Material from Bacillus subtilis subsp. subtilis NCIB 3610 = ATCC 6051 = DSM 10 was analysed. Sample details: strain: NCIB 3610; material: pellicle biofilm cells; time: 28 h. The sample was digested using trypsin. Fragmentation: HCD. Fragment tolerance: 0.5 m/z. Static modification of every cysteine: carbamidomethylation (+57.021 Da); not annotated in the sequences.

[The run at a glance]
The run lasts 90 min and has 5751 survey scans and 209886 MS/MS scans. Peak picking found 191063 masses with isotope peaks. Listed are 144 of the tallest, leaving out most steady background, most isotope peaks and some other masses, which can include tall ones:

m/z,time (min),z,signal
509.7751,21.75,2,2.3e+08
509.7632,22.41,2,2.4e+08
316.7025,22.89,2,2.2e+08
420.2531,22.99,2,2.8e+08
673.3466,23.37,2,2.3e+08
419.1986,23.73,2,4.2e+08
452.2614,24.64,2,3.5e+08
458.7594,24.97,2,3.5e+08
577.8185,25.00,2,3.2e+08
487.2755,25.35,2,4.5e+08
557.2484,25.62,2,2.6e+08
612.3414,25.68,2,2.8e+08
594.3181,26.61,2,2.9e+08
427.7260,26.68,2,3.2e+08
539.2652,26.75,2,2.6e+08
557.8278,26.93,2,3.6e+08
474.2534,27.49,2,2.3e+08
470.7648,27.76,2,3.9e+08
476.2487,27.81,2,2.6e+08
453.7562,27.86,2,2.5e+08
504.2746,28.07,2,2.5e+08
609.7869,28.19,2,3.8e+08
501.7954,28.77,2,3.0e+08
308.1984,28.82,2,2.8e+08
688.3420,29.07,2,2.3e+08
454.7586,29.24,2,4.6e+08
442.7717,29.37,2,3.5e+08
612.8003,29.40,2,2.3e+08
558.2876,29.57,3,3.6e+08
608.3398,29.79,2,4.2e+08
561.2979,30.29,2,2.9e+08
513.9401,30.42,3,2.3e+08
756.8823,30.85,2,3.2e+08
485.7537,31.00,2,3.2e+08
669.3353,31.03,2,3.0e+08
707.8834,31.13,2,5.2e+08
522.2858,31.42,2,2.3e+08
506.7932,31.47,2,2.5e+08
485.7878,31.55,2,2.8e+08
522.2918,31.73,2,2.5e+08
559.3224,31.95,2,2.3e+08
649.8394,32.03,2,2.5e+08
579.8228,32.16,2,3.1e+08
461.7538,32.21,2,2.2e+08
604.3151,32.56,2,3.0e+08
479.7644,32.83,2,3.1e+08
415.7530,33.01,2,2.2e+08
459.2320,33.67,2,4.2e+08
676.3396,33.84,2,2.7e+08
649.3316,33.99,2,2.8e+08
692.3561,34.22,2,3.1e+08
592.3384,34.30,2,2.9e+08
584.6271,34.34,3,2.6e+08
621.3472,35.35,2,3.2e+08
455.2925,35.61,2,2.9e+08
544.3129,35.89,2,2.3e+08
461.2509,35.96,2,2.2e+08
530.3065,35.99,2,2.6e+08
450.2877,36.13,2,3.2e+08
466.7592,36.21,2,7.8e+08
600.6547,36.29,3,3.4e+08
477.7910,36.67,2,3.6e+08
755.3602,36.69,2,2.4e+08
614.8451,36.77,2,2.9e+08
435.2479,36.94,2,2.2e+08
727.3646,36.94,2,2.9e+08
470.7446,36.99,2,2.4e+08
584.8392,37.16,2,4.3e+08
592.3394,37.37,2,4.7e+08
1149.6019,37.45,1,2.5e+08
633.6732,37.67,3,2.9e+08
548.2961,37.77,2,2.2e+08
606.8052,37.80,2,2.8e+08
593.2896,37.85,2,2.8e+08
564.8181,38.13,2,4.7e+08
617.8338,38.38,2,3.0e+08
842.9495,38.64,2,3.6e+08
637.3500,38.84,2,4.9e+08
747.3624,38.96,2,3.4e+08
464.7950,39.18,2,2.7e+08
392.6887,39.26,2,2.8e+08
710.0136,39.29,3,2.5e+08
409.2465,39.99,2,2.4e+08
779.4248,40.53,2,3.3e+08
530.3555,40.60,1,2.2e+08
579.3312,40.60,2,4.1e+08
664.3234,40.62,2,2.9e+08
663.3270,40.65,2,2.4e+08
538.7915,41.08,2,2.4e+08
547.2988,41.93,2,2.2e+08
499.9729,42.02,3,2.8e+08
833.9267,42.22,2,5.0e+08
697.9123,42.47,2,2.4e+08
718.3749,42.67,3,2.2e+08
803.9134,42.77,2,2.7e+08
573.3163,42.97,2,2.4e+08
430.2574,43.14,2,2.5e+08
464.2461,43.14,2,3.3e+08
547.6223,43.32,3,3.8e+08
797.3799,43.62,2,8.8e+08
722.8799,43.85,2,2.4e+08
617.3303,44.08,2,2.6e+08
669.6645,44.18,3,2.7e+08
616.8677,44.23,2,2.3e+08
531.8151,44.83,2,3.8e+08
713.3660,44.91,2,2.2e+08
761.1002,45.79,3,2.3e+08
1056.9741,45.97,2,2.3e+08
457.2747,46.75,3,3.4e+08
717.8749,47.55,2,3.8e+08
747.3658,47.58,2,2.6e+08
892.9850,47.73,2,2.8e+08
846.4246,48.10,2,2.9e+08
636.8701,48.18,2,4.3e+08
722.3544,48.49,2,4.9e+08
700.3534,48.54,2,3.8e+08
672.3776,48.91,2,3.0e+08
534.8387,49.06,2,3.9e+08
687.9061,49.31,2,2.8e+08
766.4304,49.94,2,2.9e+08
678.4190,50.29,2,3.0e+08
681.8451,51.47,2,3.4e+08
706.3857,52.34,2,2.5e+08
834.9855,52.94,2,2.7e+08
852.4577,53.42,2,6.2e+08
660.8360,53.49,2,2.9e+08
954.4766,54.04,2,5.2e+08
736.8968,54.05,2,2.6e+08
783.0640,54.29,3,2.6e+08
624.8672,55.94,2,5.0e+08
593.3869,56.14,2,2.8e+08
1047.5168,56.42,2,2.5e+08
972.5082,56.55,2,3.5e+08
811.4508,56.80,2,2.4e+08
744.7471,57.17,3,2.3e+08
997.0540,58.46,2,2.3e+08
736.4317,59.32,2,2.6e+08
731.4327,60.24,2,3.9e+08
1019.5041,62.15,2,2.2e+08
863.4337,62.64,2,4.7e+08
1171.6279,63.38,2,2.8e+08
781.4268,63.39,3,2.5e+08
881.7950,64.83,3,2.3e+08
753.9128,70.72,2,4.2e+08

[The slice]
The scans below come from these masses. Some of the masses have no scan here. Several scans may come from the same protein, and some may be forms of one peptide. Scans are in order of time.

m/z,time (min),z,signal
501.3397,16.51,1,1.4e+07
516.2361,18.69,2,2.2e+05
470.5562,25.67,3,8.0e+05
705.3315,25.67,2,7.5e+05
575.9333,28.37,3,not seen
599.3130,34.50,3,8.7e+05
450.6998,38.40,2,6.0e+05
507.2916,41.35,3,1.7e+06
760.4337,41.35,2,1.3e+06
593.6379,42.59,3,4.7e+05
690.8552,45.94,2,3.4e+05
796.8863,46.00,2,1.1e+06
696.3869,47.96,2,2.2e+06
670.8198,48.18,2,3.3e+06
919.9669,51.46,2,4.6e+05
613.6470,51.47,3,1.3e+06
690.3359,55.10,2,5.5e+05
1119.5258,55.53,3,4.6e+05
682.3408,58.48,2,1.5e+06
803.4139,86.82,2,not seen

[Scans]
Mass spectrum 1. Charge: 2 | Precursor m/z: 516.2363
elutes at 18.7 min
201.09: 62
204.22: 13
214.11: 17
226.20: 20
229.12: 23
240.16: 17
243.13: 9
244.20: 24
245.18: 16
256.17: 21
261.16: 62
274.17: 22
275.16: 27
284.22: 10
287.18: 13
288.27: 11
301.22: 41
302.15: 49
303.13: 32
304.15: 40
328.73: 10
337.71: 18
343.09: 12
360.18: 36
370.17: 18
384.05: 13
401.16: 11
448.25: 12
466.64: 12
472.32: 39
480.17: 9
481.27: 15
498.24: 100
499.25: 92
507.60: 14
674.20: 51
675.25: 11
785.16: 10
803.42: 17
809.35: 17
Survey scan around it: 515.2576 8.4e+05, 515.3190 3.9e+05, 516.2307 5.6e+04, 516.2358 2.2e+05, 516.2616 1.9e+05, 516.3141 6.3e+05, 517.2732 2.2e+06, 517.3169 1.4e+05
Annotated peaks:
| m/z | ion |
|---|---|
| 304.15 | y2 +ER |
| 448.25 | y4 +SG |
| 674.20 | y6 +PE |
| 337.71 | y6²⁺ |
| 803.42 | y7 +E |
| 229.12 | b2 +DI |
| 287.18 | y2-NH3 |
| 343.09 | y3-H2O |
| 201.09 | a2 |
| 675.25 | y6 isotope |
Match: DIEPESGER
Probability correct: 60%
Next best: n/a
Source protein: Uncharacterized protein YcdB (ycdB, O34621), if the peptide is right

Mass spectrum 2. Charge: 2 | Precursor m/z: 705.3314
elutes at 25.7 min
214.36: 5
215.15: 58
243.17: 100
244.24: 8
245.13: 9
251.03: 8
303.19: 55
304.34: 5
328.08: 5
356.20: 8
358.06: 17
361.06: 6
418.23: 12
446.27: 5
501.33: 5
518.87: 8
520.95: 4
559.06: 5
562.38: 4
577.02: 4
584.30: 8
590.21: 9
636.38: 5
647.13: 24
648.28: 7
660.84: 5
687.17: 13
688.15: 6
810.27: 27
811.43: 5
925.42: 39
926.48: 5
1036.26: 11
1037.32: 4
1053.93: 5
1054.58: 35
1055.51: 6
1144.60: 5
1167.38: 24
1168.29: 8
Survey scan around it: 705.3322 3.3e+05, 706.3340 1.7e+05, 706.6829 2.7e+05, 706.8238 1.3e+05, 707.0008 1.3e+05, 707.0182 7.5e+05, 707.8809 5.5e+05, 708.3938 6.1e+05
Annotated peaks:
| m/z | ion |
|---|---|
| 303.19 | y2 +KR |
| 418.23 | y3 +D |
| 590.21 | y5 +GD |
| 647.13 | y6 +G |
| 810.27 | y7 +Y |
| 925.42 | y8 +D |
| 1054.58 | y9 +E |
| 1167.38 | y10 +I |
| 584.30 | y10²⁺ |
| 243.17 | b2 +LE |
| 356.20 | b3 +I |
| 518.87 | y9-H2O²⁺ |
| 215.15 | a2 |
| 328.08 | a3 |
| 648.28 | y6 isotope |
| 811.43 | y7 isotope |
| 926.48 | y8 isotope |
| 1055.51 | y9 isotope |
| 1168.29 | y10 isotope |
Match: LEIEDYGGDDKR
Probability correct: 99%
Next best: n/a
Source protein: Uncharacterized protein YcdB (ycdB, O34621)

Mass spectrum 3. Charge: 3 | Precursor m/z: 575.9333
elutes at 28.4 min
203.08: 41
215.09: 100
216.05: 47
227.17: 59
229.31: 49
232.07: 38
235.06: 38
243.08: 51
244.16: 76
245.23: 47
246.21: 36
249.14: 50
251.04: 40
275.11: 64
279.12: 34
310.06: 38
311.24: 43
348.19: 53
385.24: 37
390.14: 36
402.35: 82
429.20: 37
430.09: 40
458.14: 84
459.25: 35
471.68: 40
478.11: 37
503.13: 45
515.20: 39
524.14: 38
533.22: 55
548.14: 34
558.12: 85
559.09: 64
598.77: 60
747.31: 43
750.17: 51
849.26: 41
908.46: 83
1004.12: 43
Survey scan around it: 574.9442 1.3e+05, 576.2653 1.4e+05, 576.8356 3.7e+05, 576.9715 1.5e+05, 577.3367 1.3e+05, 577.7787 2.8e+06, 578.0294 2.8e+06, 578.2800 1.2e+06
Annotated peaks:
| m/z | ion |
|---|---|
| 232.07 | y2 +GR |
| 458.14 | y4 +PE |
| 750.17 | y6 +YE |
| 849.26 | y7 +V |
| 598.77 | y10²⁺ +PHL |
| 459.25 | y4 isotope |
Match: NGDDQPHLVYEPEGR
Probability correct: 90%
Next best: n/a
Source protein: Uncharacterized protein YcdB (ycdB, O34621)

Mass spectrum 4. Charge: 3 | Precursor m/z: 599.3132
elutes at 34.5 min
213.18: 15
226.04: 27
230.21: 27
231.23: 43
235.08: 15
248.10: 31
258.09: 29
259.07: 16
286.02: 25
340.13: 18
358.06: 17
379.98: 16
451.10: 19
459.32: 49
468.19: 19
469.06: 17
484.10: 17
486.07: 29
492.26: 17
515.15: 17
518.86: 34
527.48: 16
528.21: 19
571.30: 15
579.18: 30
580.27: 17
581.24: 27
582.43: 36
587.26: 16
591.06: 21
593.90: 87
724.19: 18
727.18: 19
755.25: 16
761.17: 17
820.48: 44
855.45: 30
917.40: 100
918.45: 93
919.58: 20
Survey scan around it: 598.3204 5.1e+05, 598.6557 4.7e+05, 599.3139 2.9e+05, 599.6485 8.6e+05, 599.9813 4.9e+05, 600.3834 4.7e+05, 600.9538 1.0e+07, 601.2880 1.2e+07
Annotated peaks:
| m/z | ion |
|---|---|
| 492.26 | y4 |
| 579.18 | y5 +S |
| 820.48 | y8 +GAL |
| 917.40 | y9 +P |
| 459.32 | y9²⁺ |
| 528.21 | y10²⁺ +H |
| 761.17 | y14²⁺ |
| 258.09 | b2-H2O |
| 358.06 | b3-NH3 |
| 486.07 | b4-H2O |
| 724.19 | b6-H2O |
| 248.10 | a2 |
| 587.26 | b5-H2O or y11-H2O²⁺ |
Match: QFVETHHPGALSAFVR
Probability correct: 90%
Next best: n/a
Source protein: Uncharacterized protein YcdB (ycdB, O34621)

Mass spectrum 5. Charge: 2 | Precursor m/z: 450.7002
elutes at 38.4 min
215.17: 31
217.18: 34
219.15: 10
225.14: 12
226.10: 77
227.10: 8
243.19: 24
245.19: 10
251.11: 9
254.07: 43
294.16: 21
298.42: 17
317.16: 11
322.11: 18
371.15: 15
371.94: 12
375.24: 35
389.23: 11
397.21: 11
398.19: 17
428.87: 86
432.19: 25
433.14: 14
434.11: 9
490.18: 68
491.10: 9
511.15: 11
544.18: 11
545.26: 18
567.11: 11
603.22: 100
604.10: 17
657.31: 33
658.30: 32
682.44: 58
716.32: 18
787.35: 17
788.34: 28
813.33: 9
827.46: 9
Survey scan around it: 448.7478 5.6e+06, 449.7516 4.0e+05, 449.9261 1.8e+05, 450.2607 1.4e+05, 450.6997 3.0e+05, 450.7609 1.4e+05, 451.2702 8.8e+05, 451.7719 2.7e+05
Annotated peaks:
| m/z | ion |
|---|---|
| 294.16 | y2 +FK |
| 567.11 | y4 +SW |
| 682.44 | y5 +D |
| 813.33 | y6 +M |
| 219.15 | b2 +SM |
Match: SMDSWFK
Probability correct: 90%
Next best: n/a
Source protein: Uncharacterized protein YcdB (ycdB, O34621)

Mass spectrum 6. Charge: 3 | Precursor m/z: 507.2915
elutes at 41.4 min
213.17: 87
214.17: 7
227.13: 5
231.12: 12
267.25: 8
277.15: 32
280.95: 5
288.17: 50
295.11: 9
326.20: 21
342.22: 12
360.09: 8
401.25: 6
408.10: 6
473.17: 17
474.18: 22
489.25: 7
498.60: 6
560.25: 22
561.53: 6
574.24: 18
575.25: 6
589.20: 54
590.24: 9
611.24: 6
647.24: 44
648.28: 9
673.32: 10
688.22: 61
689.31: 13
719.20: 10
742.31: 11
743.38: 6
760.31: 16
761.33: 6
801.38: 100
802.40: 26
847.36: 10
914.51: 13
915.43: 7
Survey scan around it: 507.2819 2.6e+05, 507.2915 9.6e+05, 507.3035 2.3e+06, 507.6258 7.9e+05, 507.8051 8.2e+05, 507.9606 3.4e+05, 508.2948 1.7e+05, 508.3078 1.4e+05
Annotated peaks:
| m/z | ion |
|---|---|
| 473.17 | y4 |
| 560.25 | y5 +S |
| 647.24 | y6 +S |
| 847.36 | y8 +SL |
| 474.18 | y9²⁺ +V |
| 574.24 | b6 |
| 288.17 | b6²⁺ |
| 342.22 | a4 |
| 673.32 | b7 or b14²⁺ |
| 742.31 | b8-H2O or y7-H2O |
| 760.31 | y7 or b8 |
| 575.25 | b6 isotope |
| 648.28 | y6 isotope |
Match: KAGLGFVSLSSGLQR
Probability correct: 99%
Next best: n/a
Source protein: Uncharacterized N-acetyltransferase YhdJ (yhdJ, O07579)

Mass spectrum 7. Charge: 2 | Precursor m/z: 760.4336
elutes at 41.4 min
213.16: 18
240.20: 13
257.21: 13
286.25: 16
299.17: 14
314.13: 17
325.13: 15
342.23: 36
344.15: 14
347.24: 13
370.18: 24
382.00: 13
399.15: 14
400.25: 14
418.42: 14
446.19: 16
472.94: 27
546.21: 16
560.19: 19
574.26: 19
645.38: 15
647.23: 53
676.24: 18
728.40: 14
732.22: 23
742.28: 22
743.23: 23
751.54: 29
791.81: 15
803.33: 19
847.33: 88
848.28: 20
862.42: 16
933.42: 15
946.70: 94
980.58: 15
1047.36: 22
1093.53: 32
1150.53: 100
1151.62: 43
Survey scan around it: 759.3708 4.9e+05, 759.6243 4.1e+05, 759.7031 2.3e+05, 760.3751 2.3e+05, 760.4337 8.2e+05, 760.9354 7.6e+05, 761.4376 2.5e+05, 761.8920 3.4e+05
Same neutral mass as scan 6, in a different charge state and at about the same time. Recurring here: scan 6's b6, y5, y6 and y8.
Annotated peaks:
| m/z | ion |
|---|---|
| 560.19 | y5 |
| 647.23 | y6 +S |
| 847.33 | y8 +SL |
| 1093.53 | y10 +FV |
| 1150.53 | y11 +G |
| 370.18 | b4 |
| 574.26 | b6 +GF |
| 1047.36 | b11 |
| 342.23 | a4 |
| 546.21 | a6 |
| 399.15 | a5 or y3-NH3 |
| 742.28 | b8-H2O or y7-H2O |
| 743.23 | b8-NH3 or y7-NH3 |
| 751.54 | p-H2O²⁺ |
| 848.28 | y8 isotope |
| 1151.62 | y11 isotope |
Match: KAGLGFVSLSSGLQR
Probability correct: 99%
Next best: n/a
Source protein: Uncharacterized N-acetyltransferase YhdJ (yhdJ, O07579)

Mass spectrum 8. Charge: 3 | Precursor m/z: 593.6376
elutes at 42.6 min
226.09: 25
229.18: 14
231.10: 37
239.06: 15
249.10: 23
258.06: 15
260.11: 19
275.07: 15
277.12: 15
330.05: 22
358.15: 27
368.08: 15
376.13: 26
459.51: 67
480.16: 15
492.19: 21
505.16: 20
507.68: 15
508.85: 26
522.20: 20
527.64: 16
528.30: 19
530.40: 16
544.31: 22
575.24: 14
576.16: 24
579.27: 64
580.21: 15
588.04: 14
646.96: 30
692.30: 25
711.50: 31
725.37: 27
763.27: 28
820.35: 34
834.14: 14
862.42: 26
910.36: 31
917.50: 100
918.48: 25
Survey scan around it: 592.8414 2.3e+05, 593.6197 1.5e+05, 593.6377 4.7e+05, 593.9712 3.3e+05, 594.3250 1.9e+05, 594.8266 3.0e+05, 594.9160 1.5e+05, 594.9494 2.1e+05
Compared with scan 4, the neutral mass is about 17.03 Da lighter. The peaks in common include that scan's y4, y5, y8, y9 and y9²⁺.
Annotated peaks:
| m/z | ion |
|---|---|
| 492.19 | y4 |
| 579.27 | y5 +S |
| 692.30 | y6 +L |
| 763.27 | y7 +A |
| 820.35 | y8 +G |
| 917.50 | y9 +P |
| 459.51 | y9²⁺ |
| 527.64 | y10²⁺ +H |
| 646.96 | y12²⁺ +TH |
| 711.50 | y13²⁺ +E |
| 507.68 | y14³⁺ +V |
| 358.15 | b3 +[Gln->pyro-Glu]-QFV |
| 725.37 | b6 +ETH |
| 862.42 | b7 +H |
| 480.16 | b8²⁺ +P |
| 508.85 | b9²⁺ +G |
| 544.31 | b10²⁺ +A |
| 231.10 | a2 |
| 330.05 | a3 |
| 580.21 | y5 isotope |
| 918.48 | y9 isotope |
Match: [Gln->pyro-Glu]-QFVETHHPGALSAFVR
Probability correct: 99%
Next best: n/a
Source protein: Uncharacterized protein YcdB (ycdB, O34621)

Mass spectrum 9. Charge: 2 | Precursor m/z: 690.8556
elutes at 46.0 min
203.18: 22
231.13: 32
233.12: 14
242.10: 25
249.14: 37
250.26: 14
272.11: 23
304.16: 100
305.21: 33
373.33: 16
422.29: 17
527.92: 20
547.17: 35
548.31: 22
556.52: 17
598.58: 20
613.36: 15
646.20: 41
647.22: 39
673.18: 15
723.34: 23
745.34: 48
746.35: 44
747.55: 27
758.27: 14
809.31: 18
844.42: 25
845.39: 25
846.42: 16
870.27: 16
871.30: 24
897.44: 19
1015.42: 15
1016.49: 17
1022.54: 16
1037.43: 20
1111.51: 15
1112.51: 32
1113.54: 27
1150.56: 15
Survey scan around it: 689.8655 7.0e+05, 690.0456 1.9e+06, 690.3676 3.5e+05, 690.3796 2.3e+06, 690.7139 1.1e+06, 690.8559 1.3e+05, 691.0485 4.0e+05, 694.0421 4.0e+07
Annotated peaks:
| m/z | ion |
|---|---|
| 809.31 | y6 |
| 1037.43 | y8 +DI |
| 1150.56 | y9 +L |
| 231.13 | b2 +TE |
| 203.18 | a2 |
Match: TELDIETYLQR
Probability correct: 40%
Next best: n/a
Source protein: Uncharacterized N-acetyltransferase YhdJ (yhdJ, O07579), if the peptide is right

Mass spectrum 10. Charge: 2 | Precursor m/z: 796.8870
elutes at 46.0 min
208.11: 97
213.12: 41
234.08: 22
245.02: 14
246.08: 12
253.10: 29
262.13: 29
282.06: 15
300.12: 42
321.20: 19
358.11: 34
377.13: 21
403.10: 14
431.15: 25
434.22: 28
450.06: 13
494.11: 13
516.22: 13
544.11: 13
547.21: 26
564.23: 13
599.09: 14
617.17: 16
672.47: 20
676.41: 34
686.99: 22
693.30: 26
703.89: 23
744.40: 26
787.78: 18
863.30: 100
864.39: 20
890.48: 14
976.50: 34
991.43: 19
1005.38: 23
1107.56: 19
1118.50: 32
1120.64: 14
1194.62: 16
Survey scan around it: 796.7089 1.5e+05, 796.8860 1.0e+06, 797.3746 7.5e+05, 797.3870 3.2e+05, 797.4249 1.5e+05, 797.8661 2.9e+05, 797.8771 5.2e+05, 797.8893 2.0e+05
Annotated peaks:
| m/z | ion |
|---|---|
| 450.06 | y4 |
| 564.23 | y5 +N |
| 693.30 | y6 +E |
| 863.30 | y8 +GI |
| 976.50 | y9 +I |
| 1107.56 | y10 +M |
| 1194.62 | y11 +S |
| 703.89 | y13²⁺ +PD |
| 617.17 | b6 |
| 547.21 | y5-NH3 |
| 599.09 | b6-H2O |
| 787.78 | p-H2O²⁺ |
| 864.39 | y8 isotope |
Match: ADPDSMIGIENGFVK
Probability correct: 99%
Next best: n/a
Source protein: Uncharacterized protein YcdB (ycdB, O34621)

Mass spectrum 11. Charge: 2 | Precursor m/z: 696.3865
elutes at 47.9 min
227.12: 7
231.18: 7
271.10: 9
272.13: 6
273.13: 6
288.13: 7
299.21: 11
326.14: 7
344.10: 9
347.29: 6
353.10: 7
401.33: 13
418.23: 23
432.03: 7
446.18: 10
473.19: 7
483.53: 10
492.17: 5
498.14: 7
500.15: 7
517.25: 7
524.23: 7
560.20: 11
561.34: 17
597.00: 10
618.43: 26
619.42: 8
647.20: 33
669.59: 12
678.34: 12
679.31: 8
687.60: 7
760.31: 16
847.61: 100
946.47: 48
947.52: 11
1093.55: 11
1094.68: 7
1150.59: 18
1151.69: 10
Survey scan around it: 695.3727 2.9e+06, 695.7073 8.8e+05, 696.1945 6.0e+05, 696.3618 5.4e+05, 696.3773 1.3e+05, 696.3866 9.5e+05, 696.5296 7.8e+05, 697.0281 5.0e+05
Relative to scan 7, the neutral mass is about 128.09 Da lighter. Shared peaks include that scan's y5, y6, y8, y10 and y11. Shifted by that mass: scan 7's b6 to 446.18 (b5 here).
Annotated peaks:
| m/z | ion |
|---|---|
| 473.19 | y4 |
| 560.20 | y5 +S |
| 647.20 | y6 +S |
| 760.31 | y7 +L |
| 847.61 | y8 +S |
| 946.47 | y9 +V |
| 1093.55 | y10 +F |
| 1150.59 | y11 +G |
| 299.21 | b4 |
| 446.18 | b5 +F |
| 271.10 | a4 |
| 418.23 | a5 |
| 517.25 | a6 |
| 947.52 | y9 isotope |
| 1094.68 | y10 isotope |
| 1151.69 | y11 isotope |
Match: AGLGFVSLSSGLQR
Probability correct: 99%
Next best: n/a
Source protein: Uncharacterized N-acetyltransferase YhdJ (yhdJ, O07579)

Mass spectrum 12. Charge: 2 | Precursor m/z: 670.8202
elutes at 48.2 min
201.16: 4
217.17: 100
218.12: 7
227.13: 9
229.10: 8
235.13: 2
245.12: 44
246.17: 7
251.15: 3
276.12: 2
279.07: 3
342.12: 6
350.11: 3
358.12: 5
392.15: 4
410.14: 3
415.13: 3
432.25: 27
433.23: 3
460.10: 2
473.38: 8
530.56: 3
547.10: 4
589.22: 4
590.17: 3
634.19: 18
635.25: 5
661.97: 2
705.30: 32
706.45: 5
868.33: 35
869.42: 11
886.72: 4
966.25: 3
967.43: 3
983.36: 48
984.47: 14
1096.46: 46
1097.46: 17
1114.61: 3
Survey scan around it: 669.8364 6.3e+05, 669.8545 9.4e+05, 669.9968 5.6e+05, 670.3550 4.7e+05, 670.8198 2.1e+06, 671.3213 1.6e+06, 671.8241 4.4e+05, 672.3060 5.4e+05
Annotated peaks:
| m/z | ion |
|---|---|
| 432.25 | y3 +WAR |
| 547.10 | y4 +D |
| 634.19 | y5 +S |
| 705.30 | y6 +A |
| 868.33 | y7 +Y |
| 983.36 | y8 +D |
| 1096.46 | y9 +L |
| 245.12 | b2 +ML |
| 358.12 | b3 +L |
| 229.10 | y2-NH3 |
| 415.13 | y3-NH3 |
| 227.13 | b2-H2O |
| 217.17 | a2 |
| 433.23 | y3 isotope |
| 635.25 | y5 isotope |
| 706.45 | y6 isotope |
| 869.42 | y7 isotope |
| 984.47 | y8 isotope |
| 1097.46 | y9 isotope |
Match: MLLDYASDWAR
Probability correct: 99%
Next best: n/a
Source protein: Uncharacterized N-acetyltransferase YhdJ (yhdJ, O07579)

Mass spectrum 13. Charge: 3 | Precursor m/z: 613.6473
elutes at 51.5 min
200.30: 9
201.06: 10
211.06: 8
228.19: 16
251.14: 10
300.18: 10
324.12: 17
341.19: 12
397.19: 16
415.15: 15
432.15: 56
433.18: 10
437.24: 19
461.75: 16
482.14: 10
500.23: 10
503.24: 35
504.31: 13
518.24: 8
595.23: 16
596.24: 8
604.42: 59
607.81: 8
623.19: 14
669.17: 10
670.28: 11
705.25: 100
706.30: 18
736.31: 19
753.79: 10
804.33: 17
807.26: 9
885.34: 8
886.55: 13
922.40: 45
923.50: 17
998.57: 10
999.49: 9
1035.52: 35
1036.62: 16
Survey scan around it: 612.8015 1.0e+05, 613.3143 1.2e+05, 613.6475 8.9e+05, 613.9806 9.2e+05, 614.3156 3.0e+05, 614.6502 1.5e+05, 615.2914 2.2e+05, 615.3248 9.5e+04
Annotated peaks:
| m/z | ion |
|---|---|
| 432.15 | y3 +PCR |
| 503.24 | y4 +A |
| 604.42 | y5 +T |
| 705.25 | y6 +T |
| 804.33 | y7 +V |
| 324.12 | b3 +GEH |
| 437.24 | b4 +L |
| 623.19 | b5 +W |
| 736.31 | b6 +I |
| 807.26 | b7 +A |
| 922.40 | b8 +D |
| 461.75 | b8²⁺ |
| 1035.52 | b9 +L |
| 518.24 | b9²⁺ |
| 669.17 | b12²⁺ +VTT |
| 415.15 | y3-NH3 |
| 607.81 | p-H2O³⁺ |
| 433.18 | y3 isotope |
| 504.31 | y4 isotope |
| 706.30 | y6 isotope |
| 923.50 | b8 isotope |
| 1036.62 | b9 isotope |
Match: GEHLWIADLVTTAPCR
Probability correct: 99%
Next best: n/a
Source protein: Uncharacterized N-acetyltransferase YhdJ (yhdJ, O07579)

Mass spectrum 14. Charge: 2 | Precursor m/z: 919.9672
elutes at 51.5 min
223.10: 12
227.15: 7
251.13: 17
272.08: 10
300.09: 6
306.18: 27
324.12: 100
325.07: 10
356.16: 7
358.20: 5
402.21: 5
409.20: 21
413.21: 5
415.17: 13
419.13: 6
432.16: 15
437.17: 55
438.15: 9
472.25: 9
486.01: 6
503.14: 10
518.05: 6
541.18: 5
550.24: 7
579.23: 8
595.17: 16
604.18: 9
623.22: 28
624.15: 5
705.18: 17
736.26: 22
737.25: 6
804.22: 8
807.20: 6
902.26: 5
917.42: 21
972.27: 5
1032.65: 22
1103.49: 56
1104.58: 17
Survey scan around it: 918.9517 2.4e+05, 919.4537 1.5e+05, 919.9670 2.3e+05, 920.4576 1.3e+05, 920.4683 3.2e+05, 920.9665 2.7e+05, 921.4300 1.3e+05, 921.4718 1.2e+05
The same neutral mass as scan 13, in a different charge state and at about the same time. Shared peaks include scan 13's b4, b5, b6, y3, y4, y5, y6 and y7.
Annotated peaks:
| m/z | ion |
|---|---|
| 432.16 | y3 +PCR |
| 503.14 | y4 +A |
| 604.18 | y5 +T |
| 705.18 | y6 +T |
| 804.22 | y7 +V |
| 917.42 | y8 +L |
| 1103.49 | y10 +AD |
| 324.12 | b3 +GEH |
| 437.17 | b4 +L |
| 623.22 | b5 +W |
| 736.26 | b6 +I |
| 415.17 | y3-NH3 |
| 306.18 | b3-H2O |
| 419.13 | b4-H2O |
| 409.20 | a4 |
| 595.17 | a5 |
| 438.15 | b4 isotope |
| 624.15 | b5 isotope |
| 737.25 | b6 isotope |
| 1104.58 | y10 isotope |
Match: GEHLWIADLVTTAPCR
Probability correct: 99%
Next best: n/a
Source protein: Uncharacterized N-acetyltransferase YhdJ (yhdJ, O07579)

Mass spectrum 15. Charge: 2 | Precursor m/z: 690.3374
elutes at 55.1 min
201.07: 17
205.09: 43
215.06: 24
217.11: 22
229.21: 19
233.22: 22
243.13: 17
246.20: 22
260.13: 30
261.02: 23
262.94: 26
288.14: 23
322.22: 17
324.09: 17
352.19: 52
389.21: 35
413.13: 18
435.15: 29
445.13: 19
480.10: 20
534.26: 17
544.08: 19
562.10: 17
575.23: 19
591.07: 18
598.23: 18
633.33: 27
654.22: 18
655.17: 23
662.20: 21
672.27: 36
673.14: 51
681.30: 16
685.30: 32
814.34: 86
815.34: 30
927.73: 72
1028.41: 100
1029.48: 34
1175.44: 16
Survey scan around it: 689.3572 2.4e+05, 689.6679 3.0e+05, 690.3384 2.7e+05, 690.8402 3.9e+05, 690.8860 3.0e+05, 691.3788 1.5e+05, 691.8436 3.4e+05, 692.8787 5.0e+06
Annotated peaks:
| m/z | ion |
|---|---|
| 322.22 | y2 +FR |
| 598.23 | y4 +YL |
| 685.30 | y5 +S |
| 814.34 | y6 +E |
| 927.73 | y7 +I |
| 1028.41 | y8 +T |
| 1175.44 | y9 +F |
| 205.09 | b2 +M[Oxidation]G |
| 352.19 | b3 +F |
| 324.09 | a3 |
| 435.15 | y3 or b4-H2O |
| 681.30 | p-H2O²⁺ |
| 815.34 | y6 isotope |
| 1029.48 | y8 isotope |
Match: M[Oxidation]GFTIESYLFR
Probability correct: 99%
Next best: n/a
Source protein: Uncharacterized N-acetyltransferase YhdJ (yhdJ, O07579)

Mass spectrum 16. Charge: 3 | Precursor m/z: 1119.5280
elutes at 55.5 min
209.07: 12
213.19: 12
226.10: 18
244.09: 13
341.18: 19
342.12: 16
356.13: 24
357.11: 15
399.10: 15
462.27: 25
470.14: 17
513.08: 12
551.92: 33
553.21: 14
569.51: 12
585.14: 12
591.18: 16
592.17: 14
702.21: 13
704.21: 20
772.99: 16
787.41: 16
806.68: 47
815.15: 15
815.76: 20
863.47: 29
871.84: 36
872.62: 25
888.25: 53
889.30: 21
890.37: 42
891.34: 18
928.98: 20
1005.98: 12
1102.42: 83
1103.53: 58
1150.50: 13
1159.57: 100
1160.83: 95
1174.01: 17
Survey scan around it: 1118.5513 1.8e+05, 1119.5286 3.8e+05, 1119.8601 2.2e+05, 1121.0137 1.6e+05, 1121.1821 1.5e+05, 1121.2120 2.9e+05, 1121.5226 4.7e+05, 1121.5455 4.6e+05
Annotated peaks:
| m/z | ion |
|---|---|
| 462.27 | y4 |
| 591.18 | y5 +E |
| 704.21 | y6 +L |
| 890.37 | y8 +GE |
| 1102.42 | y10 +PD |
| 551.92 | y10²⁺ |
| 1159.57 | y11 +G |
| 209.07 | b2 +AH |
| 356.13 | b3 +F |
| 702.21 | b5 +CW |
| 888.25 | b7 +AD |
| 871.84 | b15²⁺ |
| 244.09 | y2-H2O |
| 815.15 | b14²⁺ or y7-H2O |
| 889.30 | b7 isotope |
| 891.34 | y8 isotope |
| 1103.53 | y10 isotope |
Match: AHFCWADPQDENTGIIVELGPDGELESLSR selected as M+1
Probability correct: 85%
Next best: n/a
Source protein: Uncharacterized protein YcdB (ycdB, O34621)

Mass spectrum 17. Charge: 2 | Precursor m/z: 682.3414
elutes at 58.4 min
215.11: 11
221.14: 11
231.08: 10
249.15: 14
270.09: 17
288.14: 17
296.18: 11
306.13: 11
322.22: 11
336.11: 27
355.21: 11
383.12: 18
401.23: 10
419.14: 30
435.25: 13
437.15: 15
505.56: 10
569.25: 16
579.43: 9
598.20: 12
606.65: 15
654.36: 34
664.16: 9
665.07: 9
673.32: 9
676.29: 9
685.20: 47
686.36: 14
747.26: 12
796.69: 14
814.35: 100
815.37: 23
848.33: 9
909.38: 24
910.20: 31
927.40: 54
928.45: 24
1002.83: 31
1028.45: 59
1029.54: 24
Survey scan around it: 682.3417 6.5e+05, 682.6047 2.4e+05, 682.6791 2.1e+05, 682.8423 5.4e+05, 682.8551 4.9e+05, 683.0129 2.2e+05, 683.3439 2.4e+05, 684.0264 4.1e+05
Against scan 15, this peptide measures about 15.99 Da lighter. The peaks in common include that scan's y2, y4, y5, y6, y7 and y8. Moved by the same mass: that scan's b3 to 336.11.
Annotated peaks:
| m/z | ion |
|---|---|
| 322.22 | y2 +FR |
| 435.25 | y3 +L |
| 598.20 | y4 +Y |
| 685.20 | y5 +S |
| 814.35 | y6 +E |
| 927.40 | y7 +I |
| 1028.45 | y8 +T |
| 336.11 | b3 +MGF |
| 437.15 | b4 +T |
| 909.38 | y7-H2O |
| 419.14 | b4-H2O |
| 673.32 | p-H2O²⁺ |
| 686.36 | y5 isotope |
| 815.37 | y6 isotope |
| 928.45 | y7 isotope |
| 1029.54 | y8 isotope |
Match: MGFTIESYLFR
Probability correct: 99%
Next best: n/a
Source protein: Uncharacterized N-acetyltransferase YhdJ (yhdJ, O07579)

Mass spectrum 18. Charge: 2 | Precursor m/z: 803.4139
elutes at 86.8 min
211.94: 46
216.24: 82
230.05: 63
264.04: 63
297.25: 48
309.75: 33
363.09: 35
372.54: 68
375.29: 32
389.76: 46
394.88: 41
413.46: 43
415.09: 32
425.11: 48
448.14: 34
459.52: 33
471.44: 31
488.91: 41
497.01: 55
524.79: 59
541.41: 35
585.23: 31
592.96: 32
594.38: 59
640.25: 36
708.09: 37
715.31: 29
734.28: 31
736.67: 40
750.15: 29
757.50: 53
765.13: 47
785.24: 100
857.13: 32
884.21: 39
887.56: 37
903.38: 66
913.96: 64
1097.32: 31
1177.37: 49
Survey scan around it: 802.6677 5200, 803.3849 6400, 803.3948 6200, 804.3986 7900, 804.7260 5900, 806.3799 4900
Annotated peaks: no assignments
Match: no confident match

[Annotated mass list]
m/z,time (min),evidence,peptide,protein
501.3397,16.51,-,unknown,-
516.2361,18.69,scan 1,DIEPESGER (uncertain),"ycdB, if the peptide is right"
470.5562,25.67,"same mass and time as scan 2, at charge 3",LEIEDYGGDDKR,ycdB
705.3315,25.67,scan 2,LEIEDYGGDDKR,ycdB
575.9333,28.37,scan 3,NGDDQPHLVYEPEGR,ycdB
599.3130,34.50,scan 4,QFVETHHPGALSAFVR,ycdB
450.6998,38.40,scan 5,SMDSWFK,ycdB
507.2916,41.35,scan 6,KAGLGFVSLSSGLQR,yhdJ
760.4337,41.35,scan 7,KAGLGFVSLSSGLQR,yhdJ
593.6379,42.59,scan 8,[Gln->pyro-Glu]-QFVETHHPGALSAFVR,ycdB
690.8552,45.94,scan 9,TELDIETYLQR (only a guess),"yhdJ, if the peptide is right"
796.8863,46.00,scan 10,ADPDSMIGIENGFVK,ycdB
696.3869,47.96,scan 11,AGLGFVSLSSGLQR,yhdJ
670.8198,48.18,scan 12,MLLDYASDWAR,yhdJ
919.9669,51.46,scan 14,GEHLWIADLVTTAPCR,yhdJ
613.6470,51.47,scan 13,GEHLWIADLVTTAPCR,yhdJ
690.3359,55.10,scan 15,M[Oxidation]GFTIESYLFR,yhdJ
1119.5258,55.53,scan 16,AHFCWADPQDENTGIIVELGPDGELESLSR selected as M+1,ycdB
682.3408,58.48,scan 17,MGFTIESYLFR,yhdJ
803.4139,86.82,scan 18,unknown,-

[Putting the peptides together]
- Scans 2, 3, 4, 5, 8, 10 and 16: 6 peptides of Uncharacterized protein YcdB (ycdB, O34621). These scans cover residues 28-69, 90-105, 192-206, 245-259 and 288-294 of its 472 residues. Scan 1 may belong here too.
- Scans 6, 7, 11, 12, 13, 14, 15 and 17: 5 peptides of Uncharacterized N-acetyltransferase YhdJ (yhdJ, O07579). These scans cover residues 71-86, 93-118 and 129-139 of its 142 residues. Scan 9 may belong here too.